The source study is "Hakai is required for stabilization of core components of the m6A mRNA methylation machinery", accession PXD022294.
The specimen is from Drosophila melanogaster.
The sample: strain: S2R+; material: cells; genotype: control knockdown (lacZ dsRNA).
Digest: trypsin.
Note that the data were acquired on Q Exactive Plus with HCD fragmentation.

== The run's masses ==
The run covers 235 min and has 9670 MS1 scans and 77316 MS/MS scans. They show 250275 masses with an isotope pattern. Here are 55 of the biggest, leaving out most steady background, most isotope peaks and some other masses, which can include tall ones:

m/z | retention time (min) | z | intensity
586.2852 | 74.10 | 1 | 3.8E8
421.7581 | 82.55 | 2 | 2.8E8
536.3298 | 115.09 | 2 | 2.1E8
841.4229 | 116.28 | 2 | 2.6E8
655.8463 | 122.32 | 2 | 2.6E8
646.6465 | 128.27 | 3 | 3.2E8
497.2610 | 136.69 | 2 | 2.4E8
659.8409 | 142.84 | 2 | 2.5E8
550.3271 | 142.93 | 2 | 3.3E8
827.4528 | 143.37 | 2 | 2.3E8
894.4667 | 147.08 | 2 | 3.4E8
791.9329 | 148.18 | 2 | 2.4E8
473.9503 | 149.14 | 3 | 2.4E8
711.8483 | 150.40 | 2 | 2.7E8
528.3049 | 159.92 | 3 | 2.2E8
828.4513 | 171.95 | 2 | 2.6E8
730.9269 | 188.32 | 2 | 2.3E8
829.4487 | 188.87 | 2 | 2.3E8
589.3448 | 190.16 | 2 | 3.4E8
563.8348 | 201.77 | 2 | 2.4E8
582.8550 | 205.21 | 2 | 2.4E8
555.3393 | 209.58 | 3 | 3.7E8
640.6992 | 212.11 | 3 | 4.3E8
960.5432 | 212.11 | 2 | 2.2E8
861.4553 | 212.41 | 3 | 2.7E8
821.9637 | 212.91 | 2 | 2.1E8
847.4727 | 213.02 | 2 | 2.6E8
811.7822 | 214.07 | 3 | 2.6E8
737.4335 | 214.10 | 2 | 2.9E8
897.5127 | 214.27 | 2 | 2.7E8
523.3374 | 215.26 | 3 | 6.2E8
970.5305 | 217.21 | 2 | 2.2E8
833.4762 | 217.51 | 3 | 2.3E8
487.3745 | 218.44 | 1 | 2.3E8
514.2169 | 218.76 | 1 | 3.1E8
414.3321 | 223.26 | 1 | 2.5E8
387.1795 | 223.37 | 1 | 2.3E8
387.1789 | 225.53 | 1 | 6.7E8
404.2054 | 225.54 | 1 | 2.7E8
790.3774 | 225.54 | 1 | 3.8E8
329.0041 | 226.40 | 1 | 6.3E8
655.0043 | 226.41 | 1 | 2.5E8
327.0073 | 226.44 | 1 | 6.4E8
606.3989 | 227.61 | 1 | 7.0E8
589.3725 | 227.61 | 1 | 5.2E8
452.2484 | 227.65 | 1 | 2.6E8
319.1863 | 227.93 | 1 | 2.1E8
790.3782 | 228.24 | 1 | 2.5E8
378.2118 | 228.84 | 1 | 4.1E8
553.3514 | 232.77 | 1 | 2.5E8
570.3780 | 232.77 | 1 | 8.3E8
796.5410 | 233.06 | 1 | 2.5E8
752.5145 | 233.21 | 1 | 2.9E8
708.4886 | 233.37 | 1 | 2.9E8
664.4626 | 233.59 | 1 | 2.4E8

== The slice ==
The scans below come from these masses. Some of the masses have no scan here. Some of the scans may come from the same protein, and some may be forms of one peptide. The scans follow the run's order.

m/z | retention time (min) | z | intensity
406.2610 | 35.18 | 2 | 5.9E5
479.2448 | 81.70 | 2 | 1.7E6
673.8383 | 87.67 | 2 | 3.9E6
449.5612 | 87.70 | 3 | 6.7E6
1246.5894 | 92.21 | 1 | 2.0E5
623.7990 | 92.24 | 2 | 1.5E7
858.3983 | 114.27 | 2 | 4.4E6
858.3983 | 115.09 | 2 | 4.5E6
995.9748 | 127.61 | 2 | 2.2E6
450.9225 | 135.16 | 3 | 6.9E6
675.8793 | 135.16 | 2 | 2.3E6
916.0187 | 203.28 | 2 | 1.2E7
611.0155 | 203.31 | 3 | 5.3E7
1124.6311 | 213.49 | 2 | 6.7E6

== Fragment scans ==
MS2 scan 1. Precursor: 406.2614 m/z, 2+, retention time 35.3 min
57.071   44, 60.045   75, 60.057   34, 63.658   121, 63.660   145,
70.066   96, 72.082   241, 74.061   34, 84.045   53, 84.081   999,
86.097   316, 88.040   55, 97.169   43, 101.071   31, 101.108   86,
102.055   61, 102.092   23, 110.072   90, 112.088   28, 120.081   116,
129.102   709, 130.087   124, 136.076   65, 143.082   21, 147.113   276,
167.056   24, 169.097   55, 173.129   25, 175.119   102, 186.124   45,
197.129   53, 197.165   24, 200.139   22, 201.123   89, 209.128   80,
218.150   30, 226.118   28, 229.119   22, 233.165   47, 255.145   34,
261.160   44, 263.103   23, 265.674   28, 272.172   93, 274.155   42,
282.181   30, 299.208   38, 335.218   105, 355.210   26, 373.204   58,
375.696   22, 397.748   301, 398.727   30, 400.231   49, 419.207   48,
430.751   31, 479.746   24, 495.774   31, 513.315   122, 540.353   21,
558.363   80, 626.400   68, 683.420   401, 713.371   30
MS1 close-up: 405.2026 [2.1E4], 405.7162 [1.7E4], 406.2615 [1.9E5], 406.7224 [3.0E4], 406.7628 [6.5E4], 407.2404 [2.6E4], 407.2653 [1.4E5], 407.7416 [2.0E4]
Best match: KGILQPR - 99%
Fragment annotation: y1 at 175.119 | y2 at 272.172 | y3 at 400.231 | y4 at 513.315 | y5 at 626.400 | y6 at 683.420 | b2 at 186.124 | b3 at 299.208 | b5 at 540.353 | y2-NH3 at 255.145 | b2-NH3 at 169.097 | b3-NH3 at 282.181 | a1 at 101.108 | p-NH3++ at 397.748 | P immonium at 70.066 | Q-NH3 immonium at 84.045 | K-NH3 immonium at 84.081 | L/I immonium at 86.097 | Q immonium at 101.071 | R-NH3 immonium at 112.088

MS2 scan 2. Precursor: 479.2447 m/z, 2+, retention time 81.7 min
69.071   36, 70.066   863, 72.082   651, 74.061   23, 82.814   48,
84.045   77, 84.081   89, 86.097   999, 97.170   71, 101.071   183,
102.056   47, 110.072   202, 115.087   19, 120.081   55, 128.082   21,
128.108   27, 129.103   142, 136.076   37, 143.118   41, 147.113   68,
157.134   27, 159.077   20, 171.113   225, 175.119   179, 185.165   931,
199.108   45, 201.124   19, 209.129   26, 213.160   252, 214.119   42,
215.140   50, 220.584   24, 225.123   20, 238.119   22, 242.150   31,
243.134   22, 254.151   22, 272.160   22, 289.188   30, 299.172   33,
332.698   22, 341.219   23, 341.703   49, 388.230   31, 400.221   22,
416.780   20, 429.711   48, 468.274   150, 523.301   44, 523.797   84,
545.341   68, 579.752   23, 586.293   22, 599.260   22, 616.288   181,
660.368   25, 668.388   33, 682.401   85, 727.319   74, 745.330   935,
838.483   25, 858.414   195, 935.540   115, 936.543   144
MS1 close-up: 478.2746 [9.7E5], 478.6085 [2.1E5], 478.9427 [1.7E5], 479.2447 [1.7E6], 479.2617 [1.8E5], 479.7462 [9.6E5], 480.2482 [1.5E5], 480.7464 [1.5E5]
Best match: VIEC(nem)NVR - 98%
Fragment annotation: y1 at 175.119 | y3 at 388.230 | y4 at 616.288 | y5 at 745.330 | y6 at 858.414 | y6++ at 429.711 | b2 at 213.160 | y4-NH3 at 599.260 | y5-H2O at 727.319 | a2 at 185.165 | int NV at 214.119 | int IE-CO at 215.140 | int IE-H2O at 225.123 | int IE at 243.134 | V immonium at 72.082 | E-H2O immonium at 84.045 | L/I immonium at 86.097 | E immonium at 102.056

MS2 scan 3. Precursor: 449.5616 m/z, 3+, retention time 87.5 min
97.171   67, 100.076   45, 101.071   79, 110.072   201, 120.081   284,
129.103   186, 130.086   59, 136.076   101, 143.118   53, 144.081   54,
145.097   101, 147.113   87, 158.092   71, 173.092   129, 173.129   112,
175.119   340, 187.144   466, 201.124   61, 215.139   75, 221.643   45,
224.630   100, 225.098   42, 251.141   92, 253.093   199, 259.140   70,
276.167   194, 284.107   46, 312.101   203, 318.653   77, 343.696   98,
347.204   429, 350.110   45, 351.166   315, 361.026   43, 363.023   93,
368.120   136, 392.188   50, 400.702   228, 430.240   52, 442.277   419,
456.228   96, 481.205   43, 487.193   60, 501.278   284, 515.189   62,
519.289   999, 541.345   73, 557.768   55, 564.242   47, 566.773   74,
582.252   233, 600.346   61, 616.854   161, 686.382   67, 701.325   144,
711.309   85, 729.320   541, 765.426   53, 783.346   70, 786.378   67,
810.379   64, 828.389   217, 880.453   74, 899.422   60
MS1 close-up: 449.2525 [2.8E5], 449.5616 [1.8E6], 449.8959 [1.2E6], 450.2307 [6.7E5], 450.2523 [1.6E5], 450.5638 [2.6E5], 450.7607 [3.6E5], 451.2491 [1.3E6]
Best match: TLDHDFVATATR - 99%
Fragment annotation: y1 at 175.119 | y2 at 276.167 | y3 at 347.204 | y4++ at 224.630 | y5 at 519.289 | y7 at 765.426 | y8 at 880.453 | y10++ at 566.773 | b2 at 215.139 | b5 at 582.252 | b6 at 729.320 | b7 at 828.389 | b8 at 899.422 | y1-NH3 at 158.092 | y2-NH3 at 259.140 | y4-H2O at 430.240 | y5-H2O at 501.278 | y5-H2O++ at 251.141 | y6-H2O at 600.346 | y10-H2O++ at 557.768 | b5-H2O at 564.242 | b6-H2O at 711.309 | b7-H2O at 810.379 | a2 at 187.144 | a6 at 701.325 | int AT-CO at 145.097 | int AT at 173.092 | int DH-CO at 225.098 | int DH at 253.093 | int DHD at 368.120 | int LDHD at 481.205 | int DHDF at 515.189 | H immonium at 110.072 | F immonium at 120.081

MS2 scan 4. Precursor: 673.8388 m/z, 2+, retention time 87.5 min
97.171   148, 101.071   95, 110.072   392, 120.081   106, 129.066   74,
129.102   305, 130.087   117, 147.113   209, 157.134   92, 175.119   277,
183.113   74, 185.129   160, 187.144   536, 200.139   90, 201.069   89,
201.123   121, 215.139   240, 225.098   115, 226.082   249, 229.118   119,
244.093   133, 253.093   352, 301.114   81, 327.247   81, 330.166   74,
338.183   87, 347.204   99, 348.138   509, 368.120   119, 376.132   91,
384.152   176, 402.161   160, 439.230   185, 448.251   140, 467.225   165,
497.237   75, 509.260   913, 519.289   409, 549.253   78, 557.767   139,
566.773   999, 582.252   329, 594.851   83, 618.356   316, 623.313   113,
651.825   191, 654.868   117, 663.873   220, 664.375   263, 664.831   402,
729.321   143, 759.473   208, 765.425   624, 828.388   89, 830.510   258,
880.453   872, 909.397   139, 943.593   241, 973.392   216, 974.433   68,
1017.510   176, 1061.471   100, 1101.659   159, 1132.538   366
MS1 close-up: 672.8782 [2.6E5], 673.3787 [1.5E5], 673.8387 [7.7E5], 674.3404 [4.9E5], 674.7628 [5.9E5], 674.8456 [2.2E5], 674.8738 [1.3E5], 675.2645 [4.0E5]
The same neutral mass as scan 3, at another charge and at about the same time. Recurring here: that scan's b6, b7, y1, y3, y5, y7, y8 and y10++.
Best match: TLDHDFVATATR - 99%
Fragment annotation: y1 at 175.119 | y3 at 347.204 | y4 at 448.251 | y5 at 519.289 | y6 at 618.356 | y7 at 765.425 | y8 at 880.453 | y9 at 1017.510 | y9++ at 509.260 | y10 at 1132.538 | y10++ at 566.773 | y11++ at 623.313 | b2 at 215.139 | b3 at 330.166 | b4 at 467.225 | b5 at 582.252 | b6 at 729.321 | b7 at 828.388 | y10-H2O++ at 557.767 | a2 at 187.144 | a4 at 439.230 | p-H2O++ at 664.831 | int LD-CO at 201.123 | int DH-CO at 225.098 | int LD at 229.118 | int DH at 253.093 | int DHD at 368.120 | H immonium at 110.072 | F immonium at 120.081

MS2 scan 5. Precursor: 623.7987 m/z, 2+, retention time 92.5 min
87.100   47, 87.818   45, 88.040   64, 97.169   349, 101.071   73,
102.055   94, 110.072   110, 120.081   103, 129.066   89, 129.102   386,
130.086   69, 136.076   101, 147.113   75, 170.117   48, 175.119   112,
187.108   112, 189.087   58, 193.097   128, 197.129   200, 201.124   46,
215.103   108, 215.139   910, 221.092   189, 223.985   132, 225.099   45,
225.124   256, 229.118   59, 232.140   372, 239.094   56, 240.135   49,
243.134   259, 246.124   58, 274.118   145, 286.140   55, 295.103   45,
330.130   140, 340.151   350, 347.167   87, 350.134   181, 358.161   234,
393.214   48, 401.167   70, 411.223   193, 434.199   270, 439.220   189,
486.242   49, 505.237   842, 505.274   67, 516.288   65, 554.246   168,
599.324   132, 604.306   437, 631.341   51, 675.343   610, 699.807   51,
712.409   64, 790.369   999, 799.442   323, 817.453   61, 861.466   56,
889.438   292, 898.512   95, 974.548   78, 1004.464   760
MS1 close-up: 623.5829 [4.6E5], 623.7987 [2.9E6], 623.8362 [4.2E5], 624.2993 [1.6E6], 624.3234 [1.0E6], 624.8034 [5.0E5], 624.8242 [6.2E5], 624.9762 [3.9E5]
Best match: EIDVDAVASDGR - 99%
Fragment annotation: y1 at 175.119 | y2 at 232.140 | y3 at 347.167 | y4 at 434.199 | y5 at 505.237 | y6 at 604.306 | y7 at 675.343 | y8 at 790.369 | y9 at 889.438 | y10 at 1004.464 | b2 at 243.134 | b3 at 358.161 | b2-H2O at 225.124 | b3-H2O at 340.151 | b4-H2O at 439.220 | b5-H2O at 554.246 | a1 at 102.055 | a2 at 215.139 | int DV-CO at 187.108 | int ID-CO at 201.124 | int DV at 215.103 | int ID at 229.118 | int VDA at 286.140 | int DVD at 330.130 | int DVDA at 401.167 | D immonium at 88.040

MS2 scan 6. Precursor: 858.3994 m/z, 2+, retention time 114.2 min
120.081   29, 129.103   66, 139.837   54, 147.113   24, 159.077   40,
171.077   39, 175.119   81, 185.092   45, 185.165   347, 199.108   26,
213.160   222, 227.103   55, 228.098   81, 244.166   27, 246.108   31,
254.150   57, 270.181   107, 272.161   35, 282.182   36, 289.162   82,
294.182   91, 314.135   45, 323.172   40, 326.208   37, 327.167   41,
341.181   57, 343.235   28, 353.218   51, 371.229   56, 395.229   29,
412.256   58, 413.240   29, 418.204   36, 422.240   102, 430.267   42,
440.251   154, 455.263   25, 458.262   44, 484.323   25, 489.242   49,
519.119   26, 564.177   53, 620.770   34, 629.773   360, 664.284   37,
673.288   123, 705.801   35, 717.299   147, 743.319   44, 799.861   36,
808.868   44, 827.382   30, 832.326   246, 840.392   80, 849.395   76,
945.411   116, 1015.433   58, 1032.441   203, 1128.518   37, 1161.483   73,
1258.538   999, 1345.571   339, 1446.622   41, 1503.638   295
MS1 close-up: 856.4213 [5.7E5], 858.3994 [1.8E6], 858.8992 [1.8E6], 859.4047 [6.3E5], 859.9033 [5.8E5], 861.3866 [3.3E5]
Best match: VLGTSPESIDC(nem)AENR - 99%
Fragment annotation: y1 at 175.119 | y2 at 289.162 | y3 at 418.204 | y4 at 489.242 | y5 at 717.299 | y6 at 832.326 | y7 at 945.411 | y8 at 1032.441 | y9 at 1161.483 | y10 at 1258.538 | y10++ at 629.773 | y11 at 1345.571 | y11++ at 673.288 | y12 at 1446.622 | y13 at 1503.638 | y14++ at 808.868 | b2 at 213.160 | b3 at 270.181 | b4 at 371.229 | b5 at 458.262 | y10-H2O++ at 620.770 | y11-H2O++ at 664.284 | y13-H2O++ at 743.319 | y14-H2O++ at 799.861 | b4-H2O at 353.218 | b5-H2O at 440.251 | a2 at 185.165 | a4 at 343.235 | a5 at 430.267 | p-H2O++ at 849.395 | int GT at 159.077 | int SP at 185.092 | int PE-CO at 199.108 | int PE at 227.103 | int GTS-H2O at 228.098 | int GTS at 246.108 | int LGT-H2O at 254.150 | int LGT at 272.161 | int SPE at 314.135

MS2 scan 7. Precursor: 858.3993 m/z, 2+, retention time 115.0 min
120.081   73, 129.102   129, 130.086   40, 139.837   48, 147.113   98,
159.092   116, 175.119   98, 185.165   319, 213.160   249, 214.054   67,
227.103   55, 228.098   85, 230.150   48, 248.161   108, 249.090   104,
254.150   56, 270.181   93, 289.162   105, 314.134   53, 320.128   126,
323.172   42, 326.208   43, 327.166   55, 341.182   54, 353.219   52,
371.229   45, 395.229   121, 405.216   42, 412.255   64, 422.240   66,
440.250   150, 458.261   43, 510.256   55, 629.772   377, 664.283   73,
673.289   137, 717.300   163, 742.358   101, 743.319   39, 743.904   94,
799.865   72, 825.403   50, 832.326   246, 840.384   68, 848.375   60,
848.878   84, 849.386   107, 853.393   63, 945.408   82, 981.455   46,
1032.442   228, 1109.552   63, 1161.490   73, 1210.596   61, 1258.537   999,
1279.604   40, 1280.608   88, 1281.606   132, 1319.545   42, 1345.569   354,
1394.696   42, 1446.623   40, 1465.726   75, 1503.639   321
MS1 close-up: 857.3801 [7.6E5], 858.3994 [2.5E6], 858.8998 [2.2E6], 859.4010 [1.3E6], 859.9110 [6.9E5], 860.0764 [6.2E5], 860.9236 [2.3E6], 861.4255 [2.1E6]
The same precursor as scan 6. The peaks in common include scan 6's y8, y9, y10, y10++, y11, y11++, y12 and y13.
Best match: VLGTSPESIDC(nem)AENR - 99%
Fragment annotation: y1 at 175.119 | y2 at 289.162 | y5 at 717.300 | y6 at 832.326 | y7 at 945.408 | y8 at 1032.442 | y9 at 1161.490 | y10 at 1258.537 | y10++ at 629.772 | y11 at 1345.569 | y11++ at 673.289 | y12 at 1446.623 | y13 at 1503.639 | b2 at 213.160 | b3 at 270.181 | b4 at 371.229 | b5 at 458.261 | y11-H2O++ at 664.283 | y13-H2O++ at 743.319 | y14-H2O++ at 799.865 | b4-H2O at 353.219 | b5-H2O at 440.250 | a2 at 185.165 | int PE at 227.103 | int SPE at 314.134

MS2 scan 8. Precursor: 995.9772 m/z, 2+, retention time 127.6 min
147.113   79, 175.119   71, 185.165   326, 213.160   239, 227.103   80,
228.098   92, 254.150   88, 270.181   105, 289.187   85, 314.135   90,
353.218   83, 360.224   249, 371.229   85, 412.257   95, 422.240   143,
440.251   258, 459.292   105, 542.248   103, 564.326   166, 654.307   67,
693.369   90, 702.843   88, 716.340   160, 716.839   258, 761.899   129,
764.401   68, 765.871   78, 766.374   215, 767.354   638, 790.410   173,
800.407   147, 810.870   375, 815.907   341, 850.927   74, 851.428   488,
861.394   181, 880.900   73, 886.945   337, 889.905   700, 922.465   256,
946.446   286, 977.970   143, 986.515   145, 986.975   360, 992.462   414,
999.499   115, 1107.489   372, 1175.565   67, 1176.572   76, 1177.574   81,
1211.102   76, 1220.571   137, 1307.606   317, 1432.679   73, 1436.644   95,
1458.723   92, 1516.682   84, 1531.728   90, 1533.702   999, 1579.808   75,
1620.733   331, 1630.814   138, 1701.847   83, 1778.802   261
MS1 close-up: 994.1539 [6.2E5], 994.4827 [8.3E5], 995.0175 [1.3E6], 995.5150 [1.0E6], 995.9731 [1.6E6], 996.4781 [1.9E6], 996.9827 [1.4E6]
Relative to scan 6, this peptide measures about 275.16 Da heavier. Shared peaks include that scan's b2, b3 and b4. Moved by the same mass: scan 6's y2 to 564.326 (y4 here), y3 to 693.369 (y5 here), y4 to 764.401 (y6 here), y5 to 992.462 (y7 here), y6 to 1107.489 (y8 here).
Best match: VLGTSPESIDC(nem)AENRFK - 99%
Fragment annotation: y1 at 147.113 | y4 at 564.326 | y5 at 693.369 | y6 at 764.401 | y7 at 992.462 | y8 at 1107.489 | y9 at 1220.571 | y10 at 1307.606 | y10++ at 654.307 | y11 at 1436.644 | y12 at 1533.702 | y12++ at 767.354 | y13 at 1620.733 | y13++ at 810.870 | y14++ at 861.394 | y15 at 1778.802 | y15++ at 889.905 | y16++ at 946.446 | b2 at 213.160 | b3 at 270.181 | b4 at 371.229 | b10 at 999.499 | y12-NH3 at 1516.682 | y15-H2O++ at 880.900 | b4-H2O at 353.218 | b5-H2O at 440.251 | a2 at 185.165 | p-H2O++ at 986.975 | int PE at 227.103 | int SPE at 314.135 | int PESID at 542.248

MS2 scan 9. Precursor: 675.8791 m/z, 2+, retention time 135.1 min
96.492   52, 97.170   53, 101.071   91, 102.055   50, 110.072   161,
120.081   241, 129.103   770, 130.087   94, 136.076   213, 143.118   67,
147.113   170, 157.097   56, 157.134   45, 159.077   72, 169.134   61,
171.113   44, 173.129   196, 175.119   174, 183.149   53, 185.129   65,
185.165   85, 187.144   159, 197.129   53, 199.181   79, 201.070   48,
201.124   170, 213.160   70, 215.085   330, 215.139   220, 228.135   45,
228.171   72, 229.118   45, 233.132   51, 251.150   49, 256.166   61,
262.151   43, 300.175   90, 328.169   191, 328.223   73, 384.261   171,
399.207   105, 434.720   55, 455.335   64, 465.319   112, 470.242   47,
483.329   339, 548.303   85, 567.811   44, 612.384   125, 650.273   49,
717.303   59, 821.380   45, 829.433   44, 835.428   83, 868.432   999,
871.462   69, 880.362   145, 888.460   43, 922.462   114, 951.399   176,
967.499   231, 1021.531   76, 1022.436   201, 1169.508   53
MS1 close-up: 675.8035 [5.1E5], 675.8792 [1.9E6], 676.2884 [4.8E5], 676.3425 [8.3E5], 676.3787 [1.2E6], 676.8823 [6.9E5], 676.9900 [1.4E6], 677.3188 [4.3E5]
Best match: VGVKVPQFSFSR - 99%
Fragment annotation: y1 at 175.119 | y2 at 262.151 | y7 at 868.432 | y7++ at 434.720 | y8 at 967.499 | y9++ at 548.303 | b2 at 157.097 | b3 at 256.166 | b4 at 384.261 | b5 at 483.329 | b5-H2O at 465.319 | a2 at 129.103 | a3 at 228.171 | a5 at 455.335 | int VP-CO at 169.134 | int VP at 197.129 | Q immonium at 101.071 | F immonium at 120.081

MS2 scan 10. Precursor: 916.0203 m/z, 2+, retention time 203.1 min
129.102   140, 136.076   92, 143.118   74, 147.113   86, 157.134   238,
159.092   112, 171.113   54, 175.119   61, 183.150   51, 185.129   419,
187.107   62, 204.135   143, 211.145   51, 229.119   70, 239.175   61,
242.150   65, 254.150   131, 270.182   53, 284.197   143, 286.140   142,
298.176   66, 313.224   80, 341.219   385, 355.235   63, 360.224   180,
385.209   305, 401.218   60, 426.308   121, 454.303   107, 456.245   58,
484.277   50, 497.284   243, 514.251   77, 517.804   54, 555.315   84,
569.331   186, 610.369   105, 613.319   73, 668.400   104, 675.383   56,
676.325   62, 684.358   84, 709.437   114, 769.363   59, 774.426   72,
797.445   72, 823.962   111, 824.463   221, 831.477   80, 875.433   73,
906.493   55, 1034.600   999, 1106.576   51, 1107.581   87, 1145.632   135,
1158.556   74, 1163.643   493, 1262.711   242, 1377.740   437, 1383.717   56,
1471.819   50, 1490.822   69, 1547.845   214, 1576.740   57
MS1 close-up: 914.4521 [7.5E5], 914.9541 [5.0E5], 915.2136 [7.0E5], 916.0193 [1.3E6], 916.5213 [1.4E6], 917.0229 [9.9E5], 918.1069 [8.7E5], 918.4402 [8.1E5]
Best match: AIVGLDVEPLDVLHGVGK - 99%
Fragment annotation: y1 at 147.113 | y2 at 204.135 | y4 at 360.224 | y5 at 497.284 | y6 at 610.369 | y7 at 709.437 | y8 at 824.463 | y10 at 1034.600 | y10++ at 517.804 | y11 at 1163.643 | y12 at 1262.711 | y13 at 1377.740 | y14 at 1490.822 | y15 at 1547.845 | y15++ at 774.426 | y16++ at 823.962 | b2 at 185.129 | b3 at 284.197 | b4 at 341.219 | b5 at 454.303 | b6 at 569.331 | b7 at 668.400 | b8 at 797.445 | b14 at 1471.819 | y1-H2O at 129.102 | y2-NH3 at 187.107 | y11-H2O at 1145.632 | a2 at 157.134 | a4 at 313.224 | a5 at 426.308 | int GL-CO at 143.118 | int GL at 171.113 | int PL-CO at 183.150 | int PL at 211.145 | int LD at 229.119 | int IVG at 270.182 | int GLD at 286.140 | int VGLD at 385.209 | int PLDVLH at 675.383

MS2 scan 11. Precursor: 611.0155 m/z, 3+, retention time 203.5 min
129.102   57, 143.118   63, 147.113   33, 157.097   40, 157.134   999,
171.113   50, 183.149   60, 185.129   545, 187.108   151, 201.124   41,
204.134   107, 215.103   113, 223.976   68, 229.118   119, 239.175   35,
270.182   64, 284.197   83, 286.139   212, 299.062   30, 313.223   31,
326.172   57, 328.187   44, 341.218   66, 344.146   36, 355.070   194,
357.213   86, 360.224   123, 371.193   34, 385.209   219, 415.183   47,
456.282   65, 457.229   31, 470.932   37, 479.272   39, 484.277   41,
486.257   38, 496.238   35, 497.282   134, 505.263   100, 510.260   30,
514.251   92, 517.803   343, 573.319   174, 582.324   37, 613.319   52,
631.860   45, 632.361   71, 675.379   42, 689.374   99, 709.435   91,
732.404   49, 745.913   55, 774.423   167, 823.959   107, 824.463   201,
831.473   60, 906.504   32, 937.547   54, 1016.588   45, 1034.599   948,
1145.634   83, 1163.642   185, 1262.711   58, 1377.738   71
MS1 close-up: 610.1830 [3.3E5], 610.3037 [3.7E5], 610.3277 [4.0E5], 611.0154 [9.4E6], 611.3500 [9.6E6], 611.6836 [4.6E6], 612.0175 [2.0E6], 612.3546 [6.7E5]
Same neutral mass as scan 10, at another charge and at about the same time. Recurring here: scan 10's y8, y10, y10++, y11, y12, y13, y15++ and y16++.
Best match: AIVGLDVEPLDVLHGVGK - 99%
Fragment annotation: y1 at 147.113 | y2 at 204.134 | y4 at 360.224 | y5 at 497.282 | y7 at 709.435 | y8 at 824.463 | y9 at 937.547 | y10 at 1034.599 | y10++ at 517.803 | y11 at 1163.642 | y11++ at 582.324 | y12 at 1262.711 | y12++ at 631.860 | y13 at 1377.738 | y13++ at 689.374 | y14++ at 745.913 | y15++ at 774.423 | y16++ at 823.959 | b2 at 185.129 | b3 at 284.197 | b4 at 341.218 | y1-H2O at 129.102 | y2-NH3 at 187.108 | y10-H2O at 1016.588 | y11-H2O at 1145.634 | y11-H2O++ at 573.319 | a2 at 157.134 | a4 at 313.223 | int GL-CO at 143.118 | int VG at 157.097 | int GL at 171.113 | int LD-CO at 201.124 | int DV at 215.103 | int LD at 229.118 | int IVG at 270.182 | int GLD at 286.139 | int VEP at 326.172 | int LDV at 328.187 | int DVE at 344.146 | int VGLD at 385.209 | int LDVE at 457.229 | int PLDVLH at 675.379

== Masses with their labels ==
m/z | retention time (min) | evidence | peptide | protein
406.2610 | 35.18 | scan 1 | KGILQPR | r
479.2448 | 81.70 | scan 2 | VIEC(nem)NVR | r
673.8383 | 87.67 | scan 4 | TLDHDFVATATR | r
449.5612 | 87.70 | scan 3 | TLDHDFVATATR | r
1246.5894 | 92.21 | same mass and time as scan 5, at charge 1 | EIDVDAVASDGR | r
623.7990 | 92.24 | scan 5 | EIDVDAVASDGR | r
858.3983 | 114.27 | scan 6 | VLGTSPESIDC(nem)AENR | r
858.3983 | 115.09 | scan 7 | VLGTSPESIDC(nem)AENR | r
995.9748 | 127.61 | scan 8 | VLGTSPESIDC(nem)AENRFK | r
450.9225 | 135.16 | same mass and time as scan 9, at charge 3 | VGVKVPQFSFSR | r
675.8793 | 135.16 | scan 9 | VGVKVPQFSFSR | r
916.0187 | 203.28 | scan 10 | AIVGLDVEPLDVLHGVGK | r
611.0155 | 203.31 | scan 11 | AIVGLDVEPLDVLHGVGK | r
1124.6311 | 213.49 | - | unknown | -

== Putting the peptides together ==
- Scans 1, 2, 3, 4, 5, 6, 7, 8, 9, 10 and 11: 8 peptides of Multifunctional protein r (r, P05990). These scans cover residues 1048-1064, 1072-1078, 1148-1159, 1226-1232 and 1243-1284 of its 2224 residues.